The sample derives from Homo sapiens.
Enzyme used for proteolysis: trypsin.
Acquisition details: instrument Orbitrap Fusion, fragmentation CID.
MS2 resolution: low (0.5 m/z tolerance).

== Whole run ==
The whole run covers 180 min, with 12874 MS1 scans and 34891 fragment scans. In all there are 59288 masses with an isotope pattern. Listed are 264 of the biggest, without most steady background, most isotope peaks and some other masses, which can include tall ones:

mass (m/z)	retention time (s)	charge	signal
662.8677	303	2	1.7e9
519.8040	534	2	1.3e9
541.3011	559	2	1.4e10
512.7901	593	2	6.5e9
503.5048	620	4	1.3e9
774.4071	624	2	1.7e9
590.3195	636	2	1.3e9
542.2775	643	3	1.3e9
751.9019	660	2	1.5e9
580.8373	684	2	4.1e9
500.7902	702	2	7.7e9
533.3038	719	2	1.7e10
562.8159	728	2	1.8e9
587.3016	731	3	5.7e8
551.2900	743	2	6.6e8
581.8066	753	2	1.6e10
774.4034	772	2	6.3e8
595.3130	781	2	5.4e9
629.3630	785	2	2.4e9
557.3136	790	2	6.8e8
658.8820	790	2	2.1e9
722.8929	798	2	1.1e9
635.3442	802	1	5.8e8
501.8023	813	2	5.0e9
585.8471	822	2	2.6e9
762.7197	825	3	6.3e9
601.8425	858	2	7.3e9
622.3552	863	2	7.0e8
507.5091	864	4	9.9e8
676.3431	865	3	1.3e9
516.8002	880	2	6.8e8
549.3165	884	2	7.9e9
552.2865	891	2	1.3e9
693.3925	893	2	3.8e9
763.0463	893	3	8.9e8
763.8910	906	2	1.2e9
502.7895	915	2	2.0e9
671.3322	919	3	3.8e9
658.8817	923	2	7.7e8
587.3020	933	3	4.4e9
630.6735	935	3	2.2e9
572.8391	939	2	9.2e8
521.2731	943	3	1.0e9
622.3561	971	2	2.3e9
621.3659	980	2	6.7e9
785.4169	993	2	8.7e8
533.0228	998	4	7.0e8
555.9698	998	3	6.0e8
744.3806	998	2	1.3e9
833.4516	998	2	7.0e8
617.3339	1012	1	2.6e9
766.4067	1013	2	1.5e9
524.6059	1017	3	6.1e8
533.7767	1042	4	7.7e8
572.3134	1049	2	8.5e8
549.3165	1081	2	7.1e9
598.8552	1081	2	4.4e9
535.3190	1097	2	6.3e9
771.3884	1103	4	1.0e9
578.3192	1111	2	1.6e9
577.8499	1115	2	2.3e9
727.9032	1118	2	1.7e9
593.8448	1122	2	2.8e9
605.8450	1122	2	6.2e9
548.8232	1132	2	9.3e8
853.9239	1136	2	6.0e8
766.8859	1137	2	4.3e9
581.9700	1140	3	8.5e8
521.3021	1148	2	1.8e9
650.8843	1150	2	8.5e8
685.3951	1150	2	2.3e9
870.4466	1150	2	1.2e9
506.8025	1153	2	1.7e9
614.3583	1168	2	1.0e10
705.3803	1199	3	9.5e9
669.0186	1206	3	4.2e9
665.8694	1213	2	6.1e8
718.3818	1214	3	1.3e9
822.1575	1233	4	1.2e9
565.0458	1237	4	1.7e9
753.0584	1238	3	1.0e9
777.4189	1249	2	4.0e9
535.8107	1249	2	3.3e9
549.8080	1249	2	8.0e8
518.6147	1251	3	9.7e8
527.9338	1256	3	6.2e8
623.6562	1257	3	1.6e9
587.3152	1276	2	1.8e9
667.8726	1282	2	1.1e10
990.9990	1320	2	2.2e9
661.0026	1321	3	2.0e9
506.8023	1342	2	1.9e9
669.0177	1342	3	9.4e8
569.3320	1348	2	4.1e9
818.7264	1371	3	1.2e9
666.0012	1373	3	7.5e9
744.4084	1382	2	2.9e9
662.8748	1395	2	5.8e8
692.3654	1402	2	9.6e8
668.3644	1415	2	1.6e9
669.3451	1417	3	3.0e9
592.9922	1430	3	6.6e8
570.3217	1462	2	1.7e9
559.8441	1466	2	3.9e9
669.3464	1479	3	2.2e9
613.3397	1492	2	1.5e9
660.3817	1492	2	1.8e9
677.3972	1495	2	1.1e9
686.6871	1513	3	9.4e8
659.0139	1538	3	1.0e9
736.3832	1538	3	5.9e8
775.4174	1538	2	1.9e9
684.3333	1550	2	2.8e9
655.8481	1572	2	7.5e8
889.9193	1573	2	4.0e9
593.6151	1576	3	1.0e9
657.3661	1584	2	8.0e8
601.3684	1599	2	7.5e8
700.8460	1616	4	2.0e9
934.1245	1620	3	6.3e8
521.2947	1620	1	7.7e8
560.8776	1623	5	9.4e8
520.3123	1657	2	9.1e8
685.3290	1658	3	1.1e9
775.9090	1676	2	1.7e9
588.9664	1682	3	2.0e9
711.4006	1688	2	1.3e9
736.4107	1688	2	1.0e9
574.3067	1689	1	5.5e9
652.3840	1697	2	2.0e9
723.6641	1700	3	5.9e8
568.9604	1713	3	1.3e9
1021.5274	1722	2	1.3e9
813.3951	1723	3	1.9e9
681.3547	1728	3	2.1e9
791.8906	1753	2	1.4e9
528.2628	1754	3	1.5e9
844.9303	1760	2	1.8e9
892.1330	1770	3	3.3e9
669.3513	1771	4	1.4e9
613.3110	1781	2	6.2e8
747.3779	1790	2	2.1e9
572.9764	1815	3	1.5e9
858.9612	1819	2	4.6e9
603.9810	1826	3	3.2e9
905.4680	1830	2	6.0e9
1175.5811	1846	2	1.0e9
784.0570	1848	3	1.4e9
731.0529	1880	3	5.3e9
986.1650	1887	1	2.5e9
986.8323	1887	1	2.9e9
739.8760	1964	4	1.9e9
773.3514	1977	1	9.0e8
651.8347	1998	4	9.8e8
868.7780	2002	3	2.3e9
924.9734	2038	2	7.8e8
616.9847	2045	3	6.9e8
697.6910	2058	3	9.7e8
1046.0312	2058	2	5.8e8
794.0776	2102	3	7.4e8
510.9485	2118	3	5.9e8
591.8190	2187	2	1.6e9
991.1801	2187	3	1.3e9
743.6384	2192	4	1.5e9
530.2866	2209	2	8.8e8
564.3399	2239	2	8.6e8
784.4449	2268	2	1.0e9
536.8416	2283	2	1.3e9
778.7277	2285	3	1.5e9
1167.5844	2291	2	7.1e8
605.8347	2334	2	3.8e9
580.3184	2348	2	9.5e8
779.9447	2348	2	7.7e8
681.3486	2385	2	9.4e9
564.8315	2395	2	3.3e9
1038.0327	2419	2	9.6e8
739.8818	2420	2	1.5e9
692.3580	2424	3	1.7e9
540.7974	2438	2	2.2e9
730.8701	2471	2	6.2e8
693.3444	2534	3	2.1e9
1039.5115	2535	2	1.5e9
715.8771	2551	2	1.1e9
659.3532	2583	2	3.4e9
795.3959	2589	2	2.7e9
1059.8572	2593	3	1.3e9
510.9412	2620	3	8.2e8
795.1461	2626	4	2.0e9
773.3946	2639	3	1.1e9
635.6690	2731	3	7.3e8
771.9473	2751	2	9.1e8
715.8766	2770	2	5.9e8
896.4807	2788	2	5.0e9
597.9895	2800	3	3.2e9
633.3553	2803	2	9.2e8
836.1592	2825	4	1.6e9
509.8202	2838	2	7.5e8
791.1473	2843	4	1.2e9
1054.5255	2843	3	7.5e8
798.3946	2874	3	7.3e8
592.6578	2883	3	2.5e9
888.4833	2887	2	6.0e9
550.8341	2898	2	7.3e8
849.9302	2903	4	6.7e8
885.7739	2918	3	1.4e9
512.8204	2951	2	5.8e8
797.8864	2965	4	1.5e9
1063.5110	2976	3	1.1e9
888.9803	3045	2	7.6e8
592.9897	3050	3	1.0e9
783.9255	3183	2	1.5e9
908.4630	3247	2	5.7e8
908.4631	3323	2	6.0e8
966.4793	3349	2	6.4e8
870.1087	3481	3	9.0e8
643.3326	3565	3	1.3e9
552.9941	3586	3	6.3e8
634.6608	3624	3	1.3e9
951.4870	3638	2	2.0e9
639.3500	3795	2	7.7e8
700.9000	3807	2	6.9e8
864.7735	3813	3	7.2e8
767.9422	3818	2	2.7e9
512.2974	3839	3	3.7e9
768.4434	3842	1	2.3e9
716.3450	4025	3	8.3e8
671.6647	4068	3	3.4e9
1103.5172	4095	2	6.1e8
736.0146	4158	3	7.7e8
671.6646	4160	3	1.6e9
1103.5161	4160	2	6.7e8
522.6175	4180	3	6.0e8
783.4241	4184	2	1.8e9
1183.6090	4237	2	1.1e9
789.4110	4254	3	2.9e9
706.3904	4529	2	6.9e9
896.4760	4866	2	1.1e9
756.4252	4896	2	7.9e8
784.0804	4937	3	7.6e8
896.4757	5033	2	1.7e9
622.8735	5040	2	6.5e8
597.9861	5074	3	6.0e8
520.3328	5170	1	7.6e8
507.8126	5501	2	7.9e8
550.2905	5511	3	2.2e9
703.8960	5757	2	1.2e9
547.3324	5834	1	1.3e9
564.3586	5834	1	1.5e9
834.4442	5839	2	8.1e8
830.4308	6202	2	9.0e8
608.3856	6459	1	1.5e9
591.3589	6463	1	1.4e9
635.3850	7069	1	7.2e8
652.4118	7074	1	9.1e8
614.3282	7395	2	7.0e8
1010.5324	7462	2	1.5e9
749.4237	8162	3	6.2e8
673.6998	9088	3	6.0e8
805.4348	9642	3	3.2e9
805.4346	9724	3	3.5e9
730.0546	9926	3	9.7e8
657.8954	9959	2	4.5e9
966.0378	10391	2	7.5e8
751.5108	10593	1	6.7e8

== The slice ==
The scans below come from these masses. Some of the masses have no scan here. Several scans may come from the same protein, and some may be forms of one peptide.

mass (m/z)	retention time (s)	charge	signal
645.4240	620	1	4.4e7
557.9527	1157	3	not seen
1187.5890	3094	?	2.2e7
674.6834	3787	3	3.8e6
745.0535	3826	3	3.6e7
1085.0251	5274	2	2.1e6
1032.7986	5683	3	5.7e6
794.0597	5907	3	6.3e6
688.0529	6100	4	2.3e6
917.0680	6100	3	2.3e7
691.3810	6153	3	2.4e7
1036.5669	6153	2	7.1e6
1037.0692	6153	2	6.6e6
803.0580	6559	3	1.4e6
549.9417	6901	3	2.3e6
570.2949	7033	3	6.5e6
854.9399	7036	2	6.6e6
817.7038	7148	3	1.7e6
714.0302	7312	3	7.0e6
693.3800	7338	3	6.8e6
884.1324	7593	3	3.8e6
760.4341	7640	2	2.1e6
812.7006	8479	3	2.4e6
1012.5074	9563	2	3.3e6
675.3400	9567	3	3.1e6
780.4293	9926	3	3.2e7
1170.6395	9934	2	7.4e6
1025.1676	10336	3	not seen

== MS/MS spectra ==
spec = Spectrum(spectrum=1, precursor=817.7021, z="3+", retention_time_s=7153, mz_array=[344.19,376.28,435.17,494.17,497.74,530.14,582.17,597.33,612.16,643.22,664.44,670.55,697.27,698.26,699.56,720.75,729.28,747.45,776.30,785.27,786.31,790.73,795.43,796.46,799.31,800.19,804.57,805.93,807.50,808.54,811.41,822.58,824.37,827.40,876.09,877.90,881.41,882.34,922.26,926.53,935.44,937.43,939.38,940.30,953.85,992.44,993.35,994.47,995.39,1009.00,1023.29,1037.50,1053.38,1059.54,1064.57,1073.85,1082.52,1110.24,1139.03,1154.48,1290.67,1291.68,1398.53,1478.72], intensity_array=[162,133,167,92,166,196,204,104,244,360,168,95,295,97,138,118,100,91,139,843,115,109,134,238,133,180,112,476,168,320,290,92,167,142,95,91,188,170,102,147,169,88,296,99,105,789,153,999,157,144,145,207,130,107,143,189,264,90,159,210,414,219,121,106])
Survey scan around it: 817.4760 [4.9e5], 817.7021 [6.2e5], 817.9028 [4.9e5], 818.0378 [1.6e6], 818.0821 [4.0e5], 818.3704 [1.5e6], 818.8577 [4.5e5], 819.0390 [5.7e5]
Ions assigned: y3 = 435.17, y4 = 582.17, y5 = 697.27, y6 = 811.41, y7 = 882.34, y8 = 939.38, y9 = 1053.38, y12^2 = 729.28, b2 = 494.17, b4 = 664.44, b5 = 824.37, b6 = 881.41, b7 = 994.47, b8 = 1154.48, b10 = 1398.53, b12^2 = 785.27, b14^2 = 877.90, b15^2 = 935.44, b16^2 = 1009.00, b17^2 = 1082.52, b18^2 = 1139.03, b12-18^2 = 776.30, b15-18^2 = 926.53, y5+i = 698.26, y8+i = 940.30, b7+i = 995.39
Proposed peptide: [+229.1629]-TYGLC[+57.0215]GIC[+57.0215]DENGANDFM[+15.9949]LR
Match probability: 99%

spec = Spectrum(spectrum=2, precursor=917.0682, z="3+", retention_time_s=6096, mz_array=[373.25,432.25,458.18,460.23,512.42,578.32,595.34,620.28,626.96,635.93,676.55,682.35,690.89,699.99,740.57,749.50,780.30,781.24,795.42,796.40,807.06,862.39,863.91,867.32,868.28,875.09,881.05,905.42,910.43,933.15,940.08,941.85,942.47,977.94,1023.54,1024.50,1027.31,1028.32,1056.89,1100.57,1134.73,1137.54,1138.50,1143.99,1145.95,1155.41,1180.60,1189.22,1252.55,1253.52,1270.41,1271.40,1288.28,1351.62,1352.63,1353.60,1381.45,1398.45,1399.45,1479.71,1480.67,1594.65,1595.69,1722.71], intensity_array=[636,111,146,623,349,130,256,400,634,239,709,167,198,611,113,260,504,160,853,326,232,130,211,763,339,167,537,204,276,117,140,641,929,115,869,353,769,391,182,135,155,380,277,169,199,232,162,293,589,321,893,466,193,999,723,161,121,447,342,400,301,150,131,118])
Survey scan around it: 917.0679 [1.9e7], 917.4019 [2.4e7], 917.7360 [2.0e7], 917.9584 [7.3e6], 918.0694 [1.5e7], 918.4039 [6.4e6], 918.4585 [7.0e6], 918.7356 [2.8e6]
Ions assigned: y3 = 373.25, y4 = 460.23, y5 = 620.28, y6 = 780.30, y7 = 867.32, y8 = 1027.31, y9 = 1155.41, y9^2 = 578.32, y10 = 1270.41, y10^2 = 635.93, y11 = 1398.45, y11^2 = 699.99, y12^2 = 749.50, y13^2 = 807.06, y14^2 = 863.91, y16^2 = 977.94, b2 = 432.25, b3 = 595.34, b4 = 682.35, b5 = 795.42, b6 = 910.43, b7 = 1023.54, b8 = 1137.54, b9 = 1252.55, b10 = 1351.62, b10^2 = 676.55, b11 = 1479.71, b11^2 = 740.57, b12 = 1594.65, b13 = 1722.71, b13^2 = 862.39, b14^2 = 941.85, b17^2 = 1145.95, b18^2 = 1189.22, b20^2 = 1288.28, y11-17 = 1381.45, y11-18^2 = 690.89, b14-18^2 = 933.15, b16-18^2 or b16-17^2 = 1056.89, y6+i = 781.24, b5+i = 796.40, y7+i = 868.28, b7+i = 1024.50, y8+i = 1028.32, b8+i = 1138.50, b9+i = 1253.52, y10+i = 1271.40, b10+i = 1352.63, y11+i = 1399.45, b11+i = 1480.67, b12+i = 1595.69
Proposed peptide: [+229.1629]-AMYSIDINDVQDQC[+57.0215]SC[+57.0215]C[+57.0215]SPTR
Match probability: 99%

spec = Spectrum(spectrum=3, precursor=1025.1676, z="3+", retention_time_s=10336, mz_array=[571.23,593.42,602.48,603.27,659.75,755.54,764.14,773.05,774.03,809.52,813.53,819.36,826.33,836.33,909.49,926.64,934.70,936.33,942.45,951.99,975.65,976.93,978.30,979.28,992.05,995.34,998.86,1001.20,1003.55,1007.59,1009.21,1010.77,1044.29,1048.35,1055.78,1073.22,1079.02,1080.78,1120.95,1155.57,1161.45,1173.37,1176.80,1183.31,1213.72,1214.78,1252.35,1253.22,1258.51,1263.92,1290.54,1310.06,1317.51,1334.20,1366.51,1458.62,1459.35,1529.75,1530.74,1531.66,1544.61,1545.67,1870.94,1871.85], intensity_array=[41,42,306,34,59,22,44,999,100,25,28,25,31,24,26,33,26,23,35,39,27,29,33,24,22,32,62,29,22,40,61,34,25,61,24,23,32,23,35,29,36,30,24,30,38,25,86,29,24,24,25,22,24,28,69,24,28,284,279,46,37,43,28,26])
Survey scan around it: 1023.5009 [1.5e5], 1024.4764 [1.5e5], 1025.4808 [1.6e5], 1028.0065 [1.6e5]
Ions assigned: y10^2 = 602.48, y13 = 1544.61, y13^2 = 773.05, y21^2 = 1252.35, b3 = 571.23, b5 = 813.53, b6 = 926.64, b8 = 1155.57, b11 = 1529.75, b14 = 1870.94, b19^2 = 1258.51, b11+i = 1530.74, y13+i = 1545.67, b14+i = 1871.85
Proposed peptide: [+229.1629]-ILDELLQTC[+57.0215]VDPEDC[+57.0215]PVC[+57.0215]EVAGRR
Match probability: 90%

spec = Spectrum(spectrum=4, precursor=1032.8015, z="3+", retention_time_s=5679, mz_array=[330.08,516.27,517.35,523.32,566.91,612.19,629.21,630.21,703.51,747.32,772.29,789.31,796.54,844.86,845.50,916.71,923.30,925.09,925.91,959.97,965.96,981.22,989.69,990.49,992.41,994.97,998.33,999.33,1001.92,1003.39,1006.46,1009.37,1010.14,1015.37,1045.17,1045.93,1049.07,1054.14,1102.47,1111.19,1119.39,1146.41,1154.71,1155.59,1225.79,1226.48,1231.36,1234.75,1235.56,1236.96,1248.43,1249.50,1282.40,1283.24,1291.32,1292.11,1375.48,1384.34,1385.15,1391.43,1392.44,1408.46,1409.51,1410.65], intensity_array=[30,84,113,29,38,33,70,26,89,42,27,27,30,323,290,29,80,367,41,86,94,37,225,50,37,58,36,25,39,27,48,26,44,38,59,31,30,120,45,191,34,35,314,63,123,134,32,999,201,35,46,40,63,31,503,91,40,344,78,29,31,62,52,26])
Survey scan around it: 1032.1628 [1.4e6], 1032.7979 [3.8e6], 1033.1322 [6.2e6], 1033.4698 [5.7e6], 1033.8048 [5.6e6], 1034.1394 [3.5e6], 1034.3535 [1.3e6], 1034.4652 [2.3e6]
Ions assigned: y2 = 523.32, y4 = 747.32, y7^2 = 517.35, y8^2 = 566.91, y10^2 = 703.51, y12^2 = 796.54, y13^2 = 844.86, y14^2 = 925.09, y15^2 = 989.69, y16^2 = 1054.14, y17^2 = 1111.19, y18^2 = 1154.71, y19^2 = 1234.75, y20^2 = 1291.32, y21^2 = 1384.34, y21^3 = 923.30, y22^3 = 965.96, b3 = 330.08, b4 = 516.27, b5 = 629.21, b6 = 789.31, b9 = 1119.39, b10 = 1248.43, b11 = 1408.46, y19-18^2 = 1225.79, y22-18^3 = 959.97, b5-17 = 612.19, b6-17 = 772.29, b10-17 = 1231.36, b11-17 = 1391.43, b5+i = 630.21, b10+i = 1249.50, b11-17+i = 1392.44, b11+i = 1409.51
Proposed peptide: NSQWIC[+57.0215]SNEEC[+57.0215]PGEC[+57.0215]LVTGQSHFK[+229.1629]
Match probability: 99%

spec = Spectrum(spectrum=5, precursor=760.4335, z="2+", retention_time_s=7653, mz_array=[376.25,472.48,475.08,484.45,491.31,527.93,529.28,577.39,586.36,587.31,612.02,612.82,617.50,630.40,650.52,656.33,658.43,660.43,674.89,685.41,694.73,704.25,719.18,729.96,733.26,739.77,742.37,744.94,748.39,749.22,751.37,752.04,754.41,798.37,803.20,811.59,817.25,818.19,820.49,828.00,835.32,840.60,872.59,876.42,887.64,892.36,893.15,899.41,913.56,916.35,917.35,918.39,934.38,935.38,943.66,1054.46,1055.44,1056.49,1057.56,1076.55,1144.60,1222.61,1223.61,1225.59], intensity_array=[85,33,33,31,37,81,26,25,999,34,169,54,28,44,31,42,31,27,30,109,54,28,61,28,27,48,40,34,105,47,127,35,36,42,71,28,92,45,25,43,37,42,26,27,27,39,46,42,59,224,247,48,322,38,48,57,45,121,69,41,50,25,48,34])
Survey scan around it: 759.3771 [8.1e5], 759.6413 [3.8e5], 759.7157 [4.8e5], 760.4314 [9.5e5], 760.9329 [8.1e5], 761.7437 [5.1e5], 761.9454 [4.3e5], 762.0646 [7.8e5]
Ions assigned: y1 = 376.25, y3 = 586.36, y4 = 685.41, y6 = 913.56, y7 = 1076.55, b7 = 835.32, b8 = 934.38, b10 = 1144.60, b6-18 = 704.25, b7-18 = 817.25, b8-18 = 916.35, b8-17 = 917.35, p-18^2 = 751.37, y3+i = 587.31, b7-18+i = 818.19, b8-17+i = 918.39, b8+i = 935.38
Proposed peptide: ENLSYDLVPLK[+229.1629]
Match probability: 99%

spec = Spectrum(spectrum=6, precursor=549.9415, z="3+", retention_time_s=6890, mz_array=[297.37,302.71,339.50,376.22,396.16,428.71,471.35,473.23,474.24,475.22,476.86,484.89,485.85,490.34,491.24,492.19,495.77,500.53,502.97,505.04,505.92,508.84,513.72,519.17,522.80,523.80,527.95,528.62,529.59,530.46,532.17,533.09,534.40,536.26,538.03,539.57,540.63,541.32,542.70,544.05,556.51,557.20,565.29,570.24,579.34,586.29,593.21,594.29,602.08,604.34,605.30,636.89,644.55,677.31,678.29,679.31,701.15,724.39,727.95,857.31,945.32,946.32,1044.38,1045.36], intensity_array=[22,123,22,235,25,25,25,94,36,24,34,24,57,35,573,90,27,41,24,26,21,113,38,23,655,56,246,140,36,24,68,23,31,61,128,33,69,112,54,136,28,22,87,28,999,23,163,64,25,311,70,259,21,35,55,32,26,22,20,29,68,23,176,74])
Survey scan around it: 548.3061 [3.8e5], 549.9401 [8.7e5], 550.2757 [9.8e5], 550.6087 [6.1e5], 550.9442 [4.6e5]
Ions assigned: y1 = 376.22, y2 = 491.24, y3 = 604.34, y3^2 = 302.71, b4 = 602.08, b7 = 945.32, b8 = 1044.38, b8^2 = 522.80, b9^2 = 579.34, b10^2 = 636.89, y3-18 = 586.29, b7^2 or y2-18 = 473.23, p-18^3 = 544.05, y2+i = 492.19, y3+i = 605.30, b7+i = 946.32, b8+i = 1045.36
Proposed peptide: M[+15.9949]HMWVEDVLDK[+229.1629]
Match probability: 70%
Runners-up: MHM[+15.9949]WVEDVLDK[+229.1629] [25%]
The peaks do not settle the modification site.

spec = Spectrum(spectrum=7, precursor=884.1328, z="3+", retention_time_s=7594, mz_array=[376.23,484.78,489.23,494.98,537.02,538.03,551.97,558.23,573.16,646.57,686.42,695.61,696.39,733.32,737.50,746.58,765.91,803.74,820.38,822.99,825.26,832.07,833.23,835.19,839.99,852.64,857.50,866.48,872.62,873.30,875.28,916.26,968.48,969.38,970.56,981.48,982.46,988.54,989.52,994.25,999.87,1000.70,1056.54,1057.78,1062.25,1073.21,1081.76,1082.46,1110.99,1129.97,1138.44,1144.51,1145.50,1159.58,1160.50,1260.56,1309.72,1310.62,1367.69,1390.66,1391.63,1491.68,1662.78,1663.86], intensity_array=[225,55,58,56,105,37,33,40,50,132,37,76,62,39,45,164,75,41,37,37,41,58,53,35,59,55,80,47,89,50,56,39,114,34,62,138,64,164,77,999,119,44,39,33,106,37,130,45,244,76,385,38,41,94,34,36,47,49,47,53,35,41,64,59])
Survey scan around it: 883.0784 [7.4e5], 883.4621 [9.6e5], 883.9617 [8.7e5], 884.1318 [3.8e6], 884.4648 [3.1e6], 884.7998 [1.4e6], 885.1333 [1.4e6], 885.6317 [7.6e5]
Ions assigned: y1 = 376.23, y2 = 489.23, y4 = 733.32, y5 = 820.38, y7 = 988.54, y9 = 1159.58, y10 = 1260.56, y18^2 = 1082.46, b3 = 558.23, b7 = 981.48, b8 = 1144.51, b9^2 = 646.57, b10 = 1390.66, b11 = 1491.68, b11^2 = 746.58, b13 = 1662.78, b13^2 = 832.07, b18^2 = 1081.76, b19^2 = 1138.44, y7-18 = 970.56, b12-18^2 = 765.91, b13-18^2 = 822.99, b7+i = 982.46, y9+i = 1160.50, b10+i = 1391.63, b13+i = 1663.86
Proposed peptide: [+229.1629]-EQAPNLVYM[+15.9949]VTGNPASDEIK[+229.1629]
Match probability: 99%

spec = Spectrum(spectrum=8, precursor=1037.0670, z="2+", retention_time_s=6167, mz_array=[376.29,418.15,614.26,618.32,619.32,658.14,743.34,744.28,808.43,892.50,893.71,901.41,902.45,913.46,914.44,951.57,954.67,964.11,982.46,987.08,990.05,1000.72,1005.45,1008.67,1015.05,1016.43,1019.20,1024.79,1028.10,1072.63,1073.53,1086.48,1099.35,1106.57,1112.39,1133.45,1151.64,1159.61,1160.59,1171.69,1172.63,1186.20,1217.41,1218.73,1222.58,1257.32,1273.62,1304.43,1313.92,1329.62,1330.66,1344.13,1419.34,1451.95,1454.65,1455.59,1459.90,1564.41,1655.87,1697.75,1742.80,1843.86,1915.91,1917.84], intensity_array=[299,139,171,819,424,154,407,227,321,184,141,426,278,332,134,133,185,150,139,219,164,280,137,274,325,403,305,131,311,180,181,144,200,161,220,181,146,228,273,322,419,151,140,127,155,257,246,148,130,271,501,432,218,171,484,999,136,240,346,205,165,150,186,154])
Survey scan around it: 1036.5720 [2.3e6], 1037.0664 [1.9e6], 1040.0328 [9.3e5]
Ions assigned: y1 = 376.29, y3 = 618.32, y6 = 901.41, y7 = 1016.43, y8 = 1073.53, y9 = 1160.59, y10 = 1273.62, y11 = 1330.66, y12 = 1459.90, y14 = 1655.87, y15 = 1742.80, b2 = 418.15, b4 = 614.26, b5 = 743.34, b7 = 913.46, b8 = 1000.72, b10 = 1172.63, b13 = 1455.59, b15 = 1697.75, b8-18 = 982.46, p-18^2 = 1028.10, y3+i = 619.32, b5+i = 744.28, y6+i = 902.45, b7+i = 914.44
Proposed peptide: [+229.1629]-TSPVEGLSGN[+0.9840]PADLEK[+229.1629]
Match probability: 90%

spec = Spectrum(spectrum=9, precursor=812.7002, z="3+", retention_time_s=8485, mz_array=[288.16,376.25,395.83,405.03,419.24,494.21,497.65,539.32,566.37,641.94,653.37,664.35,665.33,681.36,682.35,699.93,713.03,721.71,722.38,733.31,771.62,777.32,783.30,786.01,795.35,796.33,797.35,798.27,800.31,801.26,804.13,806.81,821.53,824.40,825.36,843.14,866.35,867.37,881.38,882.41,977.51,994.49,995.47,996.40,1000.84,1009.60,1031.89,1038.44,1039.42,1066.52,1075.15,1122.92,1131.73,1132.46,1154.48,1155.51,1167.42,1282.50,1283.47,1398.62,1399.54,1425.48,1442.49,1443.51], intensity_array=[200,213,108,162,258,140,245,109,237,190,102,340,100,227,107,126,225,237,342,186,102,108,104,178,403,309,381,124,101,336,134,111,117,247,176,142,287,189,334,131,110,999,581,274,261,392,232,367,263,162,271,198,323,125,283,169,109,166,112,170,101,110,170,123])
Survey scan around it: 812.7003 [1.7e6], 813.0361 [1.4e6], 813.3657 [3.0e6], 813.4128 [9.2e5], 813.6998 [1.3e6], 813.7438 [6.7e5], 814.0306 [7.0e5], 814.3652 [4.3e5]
Compared with scan 1, the neutral mass is about 15.01 Da lighter. Recurring here: that scan's b2, b4, b5, b6, b7, b8 and b10. Shifted by that mass, divided by the ion's charge: scan 1's b17^2 to 1075.15, b18^2 to 1131.73, y9 to 1038.44, y12^2 to 721.71.
Ions assigned: y2 = 288.16, y3 = 419.24, y4 = 566.37, y5 = 681.36, y6 = 795.35, y7 = 866.35, y9 = 1038.44, y10 = 1167.42, y11 = 1282.50, y11^2 = 641.94, y12 = 1442.49, y12^2 = 721.71, b2 = 494.21, b4 = 664.35, b5 = 824.40, b6 = 881.38, b7 = 994.49, b8 = 1154.48, b10 = 1398.62, b10^2 = 699.93, b12^2 = 786.01, b13^2 = 821.53, b16^2 = 1009.60, b17^2 = 1075.15, b18^2 = 1131.73, y12-17 = 1425.48, b4+i = 665.33, y5+i = 682.35, y7+i = 867.37, b6+i = 882.41, b7+i = 995.47, y9+i = 1039.42, b8+i = 1155.51, y11+i = 1283.47, b10+i = 1399.54, y12+i = 1443.51
Proposed peptide: [+229.1629]-TYGLC[+57.0215]GIC[+57.0215]DEN[+0.9840]GANDFMLR
Match probability: 90%

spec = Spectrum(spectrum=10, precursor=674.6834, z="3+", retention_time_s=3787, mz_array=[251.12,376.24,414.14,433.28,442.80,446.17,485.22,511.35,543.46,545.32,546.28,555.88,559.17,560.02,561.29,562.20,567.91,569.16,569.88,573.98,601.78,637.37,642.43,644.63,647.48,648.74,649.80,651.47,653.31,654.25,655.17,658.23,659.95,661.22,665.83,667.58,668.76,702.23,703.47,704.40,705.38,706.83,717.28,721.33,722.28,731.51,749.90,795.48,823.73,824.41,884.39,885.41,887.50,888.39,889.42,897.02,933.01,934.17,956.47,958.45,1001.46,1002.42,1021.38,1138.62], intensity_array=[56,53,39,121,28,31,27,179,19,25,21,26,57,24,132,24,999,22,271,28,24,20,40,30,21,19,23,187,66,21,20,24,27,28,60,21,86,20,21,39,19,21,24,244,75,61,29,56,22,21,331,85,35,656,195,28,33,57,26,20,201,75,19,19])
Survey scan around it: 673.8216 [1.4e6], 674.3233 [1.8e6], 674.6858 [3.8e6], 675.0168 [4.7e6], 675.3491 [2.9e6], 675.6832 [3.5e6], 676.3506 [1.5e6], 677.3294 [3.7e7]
Ions assigned: y1 = 376.24, y2 = 433.28, y3 = 561.29, y4 = 721.33, y5 = 884.39, y6 = 1021.38, y6^2 = 511.35, y7^2 = 567.91, b2 = 446.17, b3 = 545.32, b6 = 888.39, b7 = 1001.46, b8 = 1138.62, b8^2 = 569.88, b9^2 = 651.47, b11^2 = 795.48, p-18^3 = 668.76, y3+i = 562.20, y5+i = 885.41, b6+i = 889.42, b7+i = 1002.42
Proposed peptide: [+229.1629]-SEVEVDIHYC[+57.0215]QGK[+229.1629]
Match probability: 99%

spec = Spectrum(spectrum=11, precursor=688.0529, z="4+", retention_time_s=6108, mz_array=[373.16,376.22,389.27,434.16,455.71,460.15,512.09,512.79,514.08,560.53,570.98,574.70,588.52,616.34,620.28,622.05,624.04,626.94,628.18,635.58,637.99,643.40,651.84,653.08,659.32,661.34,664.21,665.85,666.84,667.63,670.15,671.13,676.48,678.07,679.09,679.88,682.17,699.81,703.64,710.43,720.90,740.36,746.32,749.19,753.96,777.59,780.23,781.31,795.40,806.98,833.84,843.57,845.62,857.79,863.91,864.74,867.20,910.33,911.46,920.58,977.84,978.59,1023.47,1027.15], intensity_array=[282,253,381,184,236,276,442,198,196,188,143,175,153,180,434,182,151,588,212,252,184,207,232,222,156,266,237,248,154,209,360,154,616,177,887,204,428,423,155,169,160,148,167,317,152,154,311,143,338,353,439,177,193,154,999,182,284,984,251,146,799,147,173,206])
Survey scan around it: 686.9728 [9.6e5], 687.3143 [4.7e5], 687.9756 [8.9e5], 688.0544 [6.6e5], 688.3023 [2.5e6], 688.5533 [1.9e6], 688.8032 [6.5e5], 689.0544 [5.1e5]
Same neutral mass as scan 2, at another charge and at about the same time. Recurring here: that scan's y7, y8, y10^2, y11^2, y12^2, y13^2, y14^2 and y16^2.
Ions assigned: y3 = 373.16, y4 = 460.15, y5 = 620.28, y6 = 780.23, y7 = 867.20, y8 = 1027.15, y10^2 = 635.58, y11^2 = 699.81, y12^2 = 749.19, y13^2 = 806.98, y14^2 = 863.91, y15^2 = 920.58, y16^2 = 977.84, b4 = 682.17, b5 = 795.40, b6 = 910.33, b7 = 1023.47, b10^2 = 676.48, b4-18 = 664.21, b11^2 or y12-18^2 = 740.36, y6+i = 781.31, b6+i = 911.46
Proposed peptide: [+229.1629]-AMYSIDINDVQDQC[+57.0215]SC[+57.0215]C[+57.0215]SPTR
Match probability: 99%

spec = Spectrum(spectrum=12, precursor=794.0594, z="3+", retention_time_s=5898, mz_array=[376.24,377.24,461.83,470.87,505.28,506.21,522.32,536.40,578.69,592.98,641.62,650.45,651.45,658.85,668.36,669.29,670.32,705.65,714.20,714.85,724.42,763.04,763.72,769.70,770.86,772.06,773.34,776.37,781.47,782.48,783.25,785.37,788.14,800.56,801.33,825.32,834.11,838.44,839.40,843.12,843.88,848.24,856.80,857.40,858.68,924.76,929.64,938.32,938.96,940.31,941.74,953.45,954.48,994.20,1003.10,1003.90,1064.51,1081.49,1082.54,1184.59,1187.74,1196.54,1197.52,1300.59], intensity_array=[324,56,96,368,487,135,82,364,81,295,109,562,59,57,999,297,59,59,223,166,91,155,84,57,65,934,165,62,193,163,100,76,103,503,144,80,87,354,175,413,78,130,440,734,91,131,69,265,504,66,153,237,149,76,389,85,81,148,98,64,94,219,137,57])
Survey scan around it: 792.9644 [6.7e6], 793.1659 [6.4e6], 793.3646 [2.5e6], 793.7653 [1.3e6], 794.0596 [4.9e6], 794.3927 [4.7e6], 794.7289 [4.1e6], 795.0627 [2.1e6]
Ions assigned: y1 = 376.24, y2 = 505.28, y3 = 668.36, y4 = 781.47, y5 = 838.44, y6 = 953.45, y7 = 1081.49, y8 = 1196.54, b4 = 724.42, b5 = 825.32, b6 = 940.31, b6^2 = 470.87, b7^2 = 536.40, b8 = 1184.59, b8^2 = 592.98, b9^2 = 650.45, b10^2 = 714.20, b11^2 = 772.06, b12^2 = 800.56, b13^2 = 856.80, b14^2 = 938.32, b15^2 = 1003.10, y7-17 = 1064.51, b11-18^2 = 763.04, b14-18^2 = 929.64, p-18^3 = 788.14, y1+i = 377.24, y2+i = 506.21, y3+i = 669.29, y5+i = 839.40, y6+i = 954.48, y7+i = 1082.54, y8+i = 1197.52
Proposed peptide: [+229.1629]-WNGHTDMIDQDGLYEK[+229.1629]
Match probability: 99%

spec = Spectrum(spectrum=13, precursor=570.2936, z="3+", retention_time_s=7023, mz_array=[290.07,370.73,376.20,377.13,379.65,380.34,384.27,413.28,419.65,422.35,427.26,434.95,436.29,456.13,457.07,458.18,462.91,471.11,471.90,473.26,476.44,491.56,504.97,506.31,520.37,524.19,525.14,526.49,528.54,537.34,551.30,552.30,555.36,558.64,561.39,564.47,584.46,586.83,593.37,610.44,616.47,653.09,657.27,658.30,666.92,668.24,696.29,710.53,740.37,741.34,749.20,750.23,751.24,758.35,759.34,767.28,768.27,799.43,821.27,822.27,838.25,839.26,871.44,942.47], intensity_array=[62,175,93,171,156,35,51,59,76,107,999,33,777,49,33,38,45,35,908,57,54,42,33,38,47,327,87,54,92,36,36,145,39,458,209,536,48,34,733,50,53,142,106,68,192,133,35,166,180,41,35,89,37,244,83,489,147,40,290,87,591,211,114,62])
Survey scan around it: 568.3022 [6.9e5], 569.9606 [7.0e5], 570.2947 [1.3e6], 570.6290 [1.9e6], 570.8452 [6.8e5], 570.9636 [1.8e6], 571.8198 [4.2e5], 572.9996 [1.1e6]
Ions assigned: y2 = 290.07, y3 = 377.13, y4 = 524.19, y5 = 653.09, y6 = 767.28, y7 = 838.25, y7^2 = 419.65, b5 = 657.27, b6 = 758.35, b6^2 = 379.65, b7 = 871.44, b7^2 = 436.29, b8 = 942.47, b8^2 = 471.90, b10^2 = 593.37, b11^2 = 666.92, b12^2 = 710.53, y6-17 = 750.23, y7-17 = 821.27, b6-18 = 740.37, b7-18^2 = 427.26, p-18^3 = 564.47, y4+i = 525.14, b6-18+i = 741.34, y6-17+i = 751.24, b6+i = 759.34, y6+i = 768.27, y7-17+i = 822.27, y7+i = 839.26
Proposed peptide: [+229.1629]-AGGIETIANEFSDR
Match probability: 99%

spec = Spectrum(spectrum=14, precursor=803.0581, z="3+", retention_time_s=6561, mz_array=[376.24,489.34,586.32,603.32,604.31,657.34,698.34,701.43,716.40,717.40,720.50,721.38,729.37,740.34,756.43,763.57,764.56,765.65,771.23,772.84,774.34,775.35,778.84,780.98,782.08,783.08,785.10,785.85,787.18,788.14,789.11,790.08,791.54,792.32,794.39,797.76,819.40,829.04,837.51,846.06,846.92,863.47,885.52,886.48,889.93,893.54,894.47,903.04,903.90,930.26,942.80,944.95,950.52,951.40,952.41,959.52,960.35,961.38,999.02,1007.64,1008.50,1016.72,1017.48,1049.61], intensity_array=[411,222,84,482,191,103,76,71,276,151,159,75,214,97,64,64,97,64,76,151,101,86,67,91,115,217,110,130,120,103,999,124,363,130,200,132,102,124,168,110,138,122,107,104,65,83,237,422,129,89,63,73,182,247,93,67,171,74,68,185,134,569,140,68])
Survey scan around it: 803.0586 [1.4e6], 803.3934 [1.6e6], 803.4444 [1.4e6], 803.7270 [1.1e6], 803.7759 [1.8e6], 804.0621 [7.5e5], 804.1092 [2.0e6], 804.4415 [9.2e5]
Ions assigned: y1 = 376.24, y2 = 489.34, y3 = 603.32, y4 = 716.40, y5 = 863.47, y6 = 950.52, y7 = 1049.61, b8 = 930.26, b14^2 = 729.37, b15^2 = 772.84, b17^2 = 903.04, b18^2 = 960.35, b19^2 = 1016.72, y3-17 = 586.32, y3+i = 604.31, y4+i = 717.40
Proposed peptide: C[+57.0215]EHDGVMTGANGEVSFINIK[+229.1629]
Match probability: 99%

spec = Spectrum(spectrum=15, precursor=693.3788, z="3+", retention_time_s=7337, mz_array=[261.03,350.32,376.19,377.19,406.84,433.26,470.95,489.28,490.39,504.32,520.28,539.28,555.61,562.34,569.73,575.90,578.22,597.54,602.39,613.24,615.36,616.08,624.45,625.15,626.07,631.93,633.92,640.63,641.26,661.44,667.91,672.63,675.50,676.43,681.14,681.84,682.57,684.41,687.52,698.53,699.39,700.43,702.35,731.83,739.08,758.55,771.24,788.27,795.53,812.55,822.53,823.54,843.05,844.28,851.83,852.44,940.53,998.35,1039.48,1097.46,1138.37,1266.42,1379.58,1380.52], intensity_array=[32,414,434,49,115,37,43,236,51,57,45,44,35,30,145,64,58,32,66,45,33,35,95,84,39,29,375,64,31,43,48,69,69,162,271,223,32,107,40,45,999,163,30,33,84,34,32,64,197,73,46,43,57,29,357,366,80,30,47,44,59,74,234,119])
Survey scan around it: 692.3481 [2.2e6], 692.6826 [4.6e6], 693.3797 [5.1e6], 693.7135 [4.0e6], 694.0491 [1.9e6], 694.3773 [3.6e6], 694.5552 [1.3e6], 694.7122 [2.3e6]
Ions assigned: y1 = 376.19, y2 = 489.28, y3 = 602.39, y4 = 699.39, y4^2 = 350.32, y5 = 812.55, y5^2 = 406.84, y6 = 940.53, b12 = 1138.37, b12^2 = 569.73, b13 = 1266.42, b13^2 = 633.92, b14 = 1379.58, b15^2 = 739.08, b17^2 = 851.83, b14-18^2 = 681.14, b13-17^2 or b13-18^2 = 625.15, b16^2 or y5-17 = 795.53, y1+i = 377.19, y2+i = 490.39, y4+i = 700.43, b14+i = 1380.52
Proposed peptide: HGAGVAMDGQDVQLPLLK[+229.1629]
Match probability: 99%

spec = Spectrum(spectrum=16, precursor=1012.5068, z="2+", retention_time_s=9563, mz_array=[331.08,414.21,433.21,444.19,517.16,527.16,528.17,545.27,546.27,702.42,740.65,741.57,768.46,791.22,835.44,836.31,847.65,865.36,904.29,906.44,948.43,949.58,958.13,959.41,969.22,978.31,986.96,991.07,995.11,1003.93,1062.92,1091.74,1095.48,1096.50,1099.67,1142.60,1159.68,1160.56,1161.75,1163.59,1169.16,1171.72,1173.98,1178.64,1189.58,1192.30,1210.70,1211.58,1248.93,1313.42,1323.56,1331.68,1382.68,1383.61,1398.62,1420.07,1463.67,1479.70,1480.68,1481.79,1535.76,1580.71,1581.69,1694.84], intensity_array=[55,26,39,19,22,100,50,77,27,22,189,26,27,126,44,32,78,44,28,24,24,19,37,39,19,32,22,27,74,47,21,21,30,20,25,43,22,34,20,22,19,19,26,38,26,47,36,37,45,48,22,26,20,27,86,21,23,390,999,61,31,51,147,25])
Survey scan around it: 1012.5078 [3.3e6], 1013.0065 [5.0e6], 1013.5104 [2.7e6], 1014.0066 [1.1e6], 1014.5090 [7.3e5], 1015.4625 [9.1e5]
Ions assigned: y2 = 433.21, y5 = 835.44, y6 = 948.43, y7 = 1095.48, y8 = 1210.70, y10 = 1382.68, y11 = 1479.70, y11^2 = 740.65, y12 = 1580.71, y12^2 = 791.22, b3 = 331.08, b4 = 444.19, b11 = 1189.58, b5-18 = 527.16, a5 = 517.16, y7+i = 1096.50
Proposed peptide: C[+57.0215]GILTPGDDFLC[+57.0215]LEGK[+229.1629]
Match probability: 99%

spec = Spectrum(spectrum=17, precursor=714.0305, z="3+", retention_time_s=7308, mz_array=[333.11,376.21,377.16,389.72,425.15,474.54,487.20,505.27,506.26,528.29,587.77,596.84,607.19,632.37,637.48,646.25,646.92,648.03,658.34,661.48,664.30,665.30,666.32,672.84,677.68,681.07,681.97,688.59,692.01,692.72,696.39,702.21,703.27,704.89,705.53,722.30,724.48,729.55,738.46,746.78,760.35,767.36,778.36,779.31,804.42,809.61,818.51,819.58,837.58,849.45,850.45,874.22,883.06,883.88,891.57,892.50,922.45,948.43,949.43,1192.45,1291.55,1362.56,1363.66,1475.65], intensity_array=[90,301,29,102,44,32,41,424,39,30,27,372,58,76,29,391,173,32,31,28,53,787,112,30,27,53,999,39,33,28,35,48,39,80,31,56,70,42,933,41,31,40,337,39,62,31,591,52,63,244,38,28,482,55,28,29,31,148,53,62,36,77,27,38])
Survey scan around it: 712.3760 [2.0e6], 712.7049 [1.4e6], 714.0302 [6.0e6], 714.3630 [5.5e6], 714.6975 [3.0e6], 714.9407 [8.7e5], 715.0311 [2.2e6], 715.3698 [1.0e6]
Ions assigned: y1 = 376.21, y2 = 505.27, y3 = 665.30, y3^2 = 333.11, y4 = 778.36, y4^2 = 389.72, y5 = 849.45, y5^2 = 425.15, y6 = 948.43, y9^2 = 661.48, y11^2 = 767.36, b5 = 607.19, b6 = 722.30, b10 = 1192.45, b11 = 1291.55, b11^2 = 646.25, b12 = 1362.56, b12^2 = 681.97, b13 = 1475.65, b13^2 = 738.46, b14^2 = 818.51, b15^2 = 883.06, y2-18 = 487.20, y4-18 = 760.35, b10^2 or y8^2 = 596.84, y2+i = 506.26, y3+i = 666.32, y4+i = 779.31, y5+i = 850.45, y6+i = 949.43, b12+i = 1363.66
Proposed peptide: C[+57.0215]HPLVDPEPFVALC[+57.0215]EK[+229.1629]
Match probability: 99%

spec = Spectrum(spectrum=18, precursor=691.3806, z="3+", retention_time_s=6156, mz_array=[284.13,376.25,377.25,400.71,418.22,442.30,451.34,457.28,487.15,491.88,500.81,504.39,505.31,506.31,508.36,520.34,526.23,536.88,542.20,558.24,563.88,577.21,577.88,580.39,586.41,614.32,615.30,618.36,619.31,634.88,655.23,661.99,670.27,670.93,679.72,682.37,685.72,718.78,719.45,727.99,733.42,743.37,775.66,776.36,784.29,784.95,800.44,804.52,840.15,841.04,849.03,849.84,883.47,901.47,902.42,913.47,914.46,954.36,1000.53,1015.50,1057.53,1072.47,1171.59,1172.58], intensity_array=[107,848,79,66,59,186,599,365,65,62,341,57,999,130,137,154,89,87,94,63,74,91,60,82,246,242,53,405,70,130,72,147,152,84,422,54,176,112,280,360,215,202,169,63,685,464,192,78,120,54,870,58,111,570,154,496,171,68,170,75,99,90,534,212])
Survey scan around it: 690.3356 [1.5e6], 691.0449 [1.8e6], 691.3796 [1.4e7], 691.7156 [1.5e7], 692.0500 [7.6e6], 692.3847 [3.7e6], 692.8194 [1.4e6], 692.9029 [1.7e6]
Compared with scan 8, the neutral mass is about 1.00 Da lighter. Shared peaks include scan 8's b2, b4, b5, b7, b8, y1, y3 and y6.
Ions assigned: y1 = 376.25, y2 = 505.31, y3 = 618.36, y4 = 733.42, y5 = 804.52, y6 = 901.47, y6^2 = 451.34, y7 = 1015.50, y7^2 = 508.36, y8 = 1072.47, y8^2 = 536.88, y9^2 = 580.39, b2 = 418.22, b4 = 614.32, b5 = 743.37, b6 = 800.44, b6^2 = 400.71, b7 = 913.47, b7^2 = 457.28, b8 = 1000.53, b8^2 = 500.81, b9 = 1057.53, b10 = 1171.59, b10^2 = 586.41, b11^2 = 634.88, b12^2 = 670.27, b13^2 = 727.99, b14^2 = 784.29, b15^2 = 849.03, y6-18 = 883.47, b8-18^2 = 491.88, b9-18^2 = 520.34, b15-18^2 = 840.15, p-18^3 = 685.72, y1+i = 377.25, y2+i = 506.31, b4+i = 615.30, y3+i = 619.31, y6+i = 902.42, b7+i = 914.46, b10+i = 1172.58
Proposed peptide: [+229.1629]-TSPVEGLSGNPADLEK[+229.1629]
Match probability: 99%

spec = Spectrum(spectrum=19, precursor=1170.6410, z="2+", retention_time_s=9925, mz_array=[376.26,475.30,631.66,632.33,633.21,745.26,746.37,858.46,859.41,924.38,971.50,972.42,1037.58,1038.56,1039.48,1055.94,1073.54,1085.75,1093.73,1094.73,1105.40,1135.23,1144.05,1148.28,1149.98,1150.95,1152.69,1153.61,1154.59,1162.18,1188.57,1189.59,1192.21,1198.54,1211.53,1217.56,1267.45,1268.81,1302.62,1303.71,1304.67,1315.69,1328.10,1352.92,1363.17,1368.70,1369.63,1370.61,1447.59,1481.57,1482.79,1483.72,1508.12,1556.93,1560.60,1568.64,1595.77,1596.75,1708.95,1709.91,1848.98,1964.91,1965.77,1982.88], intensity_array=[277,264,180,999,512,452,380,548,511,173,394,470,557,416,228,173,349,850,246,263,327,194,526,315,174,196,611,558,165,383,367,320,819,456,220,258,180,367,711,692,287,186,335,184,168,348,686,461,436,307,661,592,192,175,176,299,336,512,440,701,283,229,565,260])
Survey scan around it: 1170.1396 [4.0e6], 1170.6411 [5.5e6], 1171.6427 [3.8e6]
Ions assigned: none
Proposed peptide: no peptide assigned

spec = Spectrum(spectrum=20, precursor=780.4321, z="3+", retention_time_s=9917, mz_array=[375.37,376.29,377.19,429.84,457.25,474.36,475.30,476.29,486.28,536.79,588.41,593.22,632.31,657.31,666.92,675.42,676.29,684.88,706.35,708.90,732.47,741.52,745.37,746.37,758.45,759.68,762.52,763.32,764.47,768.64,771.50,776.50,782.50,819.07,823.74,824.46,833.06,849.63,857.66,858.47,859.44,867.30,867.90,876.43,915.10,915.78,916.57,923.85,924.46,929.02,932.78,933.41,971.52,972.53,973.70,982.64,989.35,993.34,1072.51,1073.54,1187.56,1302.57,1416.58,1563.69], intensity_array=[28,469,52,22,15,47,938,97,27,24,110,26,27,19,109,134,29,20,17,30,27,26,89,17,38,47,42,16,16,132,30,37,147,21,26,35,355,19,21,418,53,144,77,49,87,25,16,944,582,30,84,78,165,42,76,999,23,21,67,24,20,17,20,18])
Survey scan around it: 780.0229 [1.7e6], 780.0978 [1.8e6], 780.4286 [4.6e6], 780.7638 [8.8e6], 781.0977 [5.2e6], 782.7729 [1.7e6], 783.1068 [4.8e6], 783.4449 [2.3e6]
Ions assigned: y1 = 376.29, y2 = 475.30, y3 = 588.41, y4 = 675.42, y5 = 776.50, y10^2 = 684.88, y11^2 = 741.52, b4 = 632.31, b5 = 745.37, b6 = 858.47, b7 = 971.52, b8 = 1072.51, b8^2 = 536.79, b9 = 1187.56, b10 = 1302.57, b11 = 1416.58, b11^2 = 708.90, b12 = 1563.69, b12^2 = 782.50, b13^2 = 833.06, b14^2 = 876.43, b15^2 = 932.78, b16^2 = 982.64, y5-18 = 758.45, y11-18^2 = 732.47, b14-18^2 = 867.30, b15-18^2 = 923.85, y1+i = 377.19, y2+i = 476.29, y4+i = 676.29, b5+i = 746.37, b6+i = 859.44, b7+i = 972.53, b8+i = 1073.54
Proposed peptide: [+229.1629]-EASDIILTDDNFTSIVK[+229.1629]
Match probability: 99%

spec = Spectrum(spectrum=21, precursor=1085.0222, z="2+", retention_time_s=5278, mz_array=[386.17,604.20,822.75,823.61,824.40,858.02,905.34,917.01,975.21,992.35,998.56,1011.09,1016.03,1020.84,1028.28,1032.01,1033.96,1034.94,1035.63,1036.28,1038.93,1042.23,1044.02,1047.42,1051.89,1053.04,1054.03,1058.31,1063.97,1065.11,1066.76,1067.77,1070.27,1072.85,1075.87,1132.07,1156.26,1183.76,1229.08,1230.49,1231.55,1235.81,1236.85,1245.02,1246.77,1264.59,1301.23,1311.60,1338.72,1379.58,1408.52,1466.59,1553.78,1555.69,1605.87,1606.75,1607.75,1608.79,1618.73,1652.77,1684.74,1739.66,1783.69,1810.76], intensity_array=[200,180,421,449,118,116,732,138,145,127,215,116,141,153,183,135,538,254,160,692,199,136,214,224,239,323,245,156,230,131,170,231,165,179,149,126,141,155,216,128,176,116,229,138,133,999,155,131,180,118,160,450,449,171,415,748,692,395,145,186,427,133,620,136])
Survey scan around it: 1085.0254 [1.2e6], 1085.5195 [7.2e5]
Ions assigned: y3 = 386.17, y10 = 1264.59, y11 = 1379.58, y12 = 1466.59, y14 = 1652.77, y15 = 1739.66, y16 = 1810.76, b4 = 604.20, b7 = 905.34, b11 = 1408.52, b12 = 1555.69, b13 = 1684.74, b14 = 1783.69, p-18^2 = 1075.87
Proposed peptide: [+229.1629]-EASSVSDFNQNFEVPNR
Match probability: 99%

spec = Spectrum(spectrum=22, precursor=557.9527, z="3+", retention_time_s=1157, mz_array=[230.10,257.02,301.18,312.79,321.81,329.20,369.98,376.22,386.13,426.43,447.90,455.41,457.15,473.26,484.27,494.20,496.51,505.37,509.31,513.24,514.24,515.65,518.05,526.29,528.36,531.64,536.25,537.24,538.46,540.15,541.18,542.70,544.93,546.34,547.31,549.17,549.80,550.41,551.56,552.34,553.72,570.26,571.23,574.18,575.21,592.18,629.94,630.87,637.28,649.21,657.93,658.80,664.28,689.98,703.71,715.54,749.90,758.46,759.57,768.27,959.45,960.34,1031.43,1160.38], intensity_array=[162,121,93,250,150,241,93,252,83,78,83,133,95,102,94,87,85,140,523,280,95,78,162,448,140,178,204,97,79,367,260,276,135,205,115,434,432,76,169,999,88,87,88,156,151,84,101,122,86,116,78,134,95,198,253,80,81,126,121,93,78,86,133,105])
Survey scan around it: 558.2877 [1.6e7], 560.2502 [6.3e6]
Ions assigned: y1 = 376.22, y2 = 513.24, y3^2 = 321.81, y7^2 = 549.80, y8^2 = 629.94, y9^2 = 658.80, y11^2 = 758.46, b5 = 574.18, b7 = 768.27, b9^2 = 515.65, a3 = 329.20, b11^2 or y9-18^2 = 649.21, y2+i = 514.24
Proposed peptide: RVTGC[+57.0215]PPFDEHK[+229.1629]
Match probability: 99%

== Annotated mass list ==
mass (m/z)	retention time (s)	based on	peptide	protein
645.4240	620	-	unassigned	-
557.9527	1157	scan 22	RVTGC[+57.0215]PPFDEHK[+229.1629]	VWF
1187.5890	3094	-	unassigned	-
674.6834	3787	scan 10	[+229.1629]-SEVEVDIHYC[+57.0215]QGK[+229.1629]	VWF
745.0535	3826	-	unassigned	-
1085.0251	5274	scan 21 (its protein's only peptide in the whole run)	[+229.1629]-EASSVSDFNQNFEVPNR	MNDA (rests on one peptide)
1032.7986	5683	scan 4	NSQWIC[+57.0215]SNEEC[+57.0215]PGEC[+57.0215]LVTGQSHFK[+229.1629]	VWF
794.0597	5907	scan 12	[+229.1629]-WNGHTDMIDQDGLYEK[+229.1629]	PCYOX1
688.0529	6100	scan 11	[+229.1629]-AMYSIDINDVQDQC[+57.0215]SC[+57.0215]C[+57.0215]SPTR	VWF
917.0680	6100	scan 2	[+229.1629]-AMYSIDINDVQDQC[+57.0215]SC[+57.0215]C[+57.0215]SPTR	VWF
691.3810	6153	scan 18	[+229.1629]-TSPVEGLSGNPADLEK[+229.1629]	ATP2B4
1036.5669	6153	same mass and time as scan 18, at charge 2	[+229.1629]-TSPVEGLSGNPADLEK[+229.1629]	ATP2B4
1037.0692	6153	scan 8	[+229.1629]-TSPVEGLSGN[+0.9840]PADLEK[+229.1629]	ATP2B4
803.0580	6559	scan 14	C[+57.0215]EHDGVMTGANGEVSFINIK[+229.1629]	EIF3D
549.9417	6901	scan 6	M[+15.9949]HMWVEDVLDK[+229.1629] (site uncertain)	PCYOX1
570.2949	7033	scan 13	[+229.1629]-AGGIETIANEFSDR	HSPH1
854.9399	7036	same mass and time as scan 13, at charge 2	[+229.1629]-AGGIETIANEFSDR	HSPH1
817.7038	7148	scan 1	[+229.1629]-TYGLC[+57.0215]GIC[+57.0215]DENGANDFM[+15.9949]LR	VWF
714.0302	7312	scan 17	C[+57.0215]HPLVDPEPFVALC[+57.0215]EK[+229.1629]	VWF
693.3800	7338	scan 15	HGAGVAMDGQDVQLPLLK[+229.1629]	VWF
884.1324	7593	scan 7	[+229.1629]-EQAPNLVYM[+15.9949]VTGNPASDEIK[+229.1629]	VWF
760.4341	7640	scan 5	ENLSYDLVPLK[+229.1629]	HSPH1
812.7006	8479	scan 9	[+229.1629]-TYGLC[+57.0215]GIC[+57.0215]DEN[+0.9840]GANDFMLR	VWF
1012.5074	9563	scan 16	C[+57.0215]GILTPGDDFLC[+57.0215]LEGK[+229.1629]	ATP2B4
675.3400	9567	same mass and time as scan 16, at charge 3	C[+57.0215]GILTPGDDFLC[+57.0215]LEGK[+229.1629]	ATP2B4
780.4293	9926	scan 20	[+229.1629]-EASDIILTDDNFTSIVK[+229.1629]	ATP2B4 (or a close relative)
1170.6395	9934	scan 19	unassigned	-
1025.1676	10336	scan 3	[+229.1629]-ILDELLQTC[+57.0215]VDPEDC[+57.0215]PVC[+57.0215]EVAGRR	VWF

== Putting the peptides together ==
- Scans 1, 2, 3, 4, 7, 9, 10, 11, 15, 17 and 22: 9 peptides of von Willebrand factor (VWF, P04275). These scans cover residues 237-252, 374-397, 460-477, 1182-1205, 1598-1617, 2081-2099, 2689-2700, 2741-2753 and 2758-2778 of its 2813 residues.
- Scans 5 and 13: 2 peptides of Heat shock protein 105 kDa (HSPH1, Q92598). These scans cover residues 20-33 and 85-95 of its 858 residues.
- Scans 6 and 12: 2 peptides of Prenylcysteine oxidase 1 (PCYOX1, Q9UHG3). These scans cover residues 152-162 and 485-500 of its 505 residues.
- Scans 8, 16, 18 and 20: 3 peptides of Plasma membrane calcium-transporting ATPase 4 (ATP2B4, P23634). These scans cover residues 60-75, 710-725 and 812-828 of its 1241 residues. 1 of the peptides could also come from a close relative.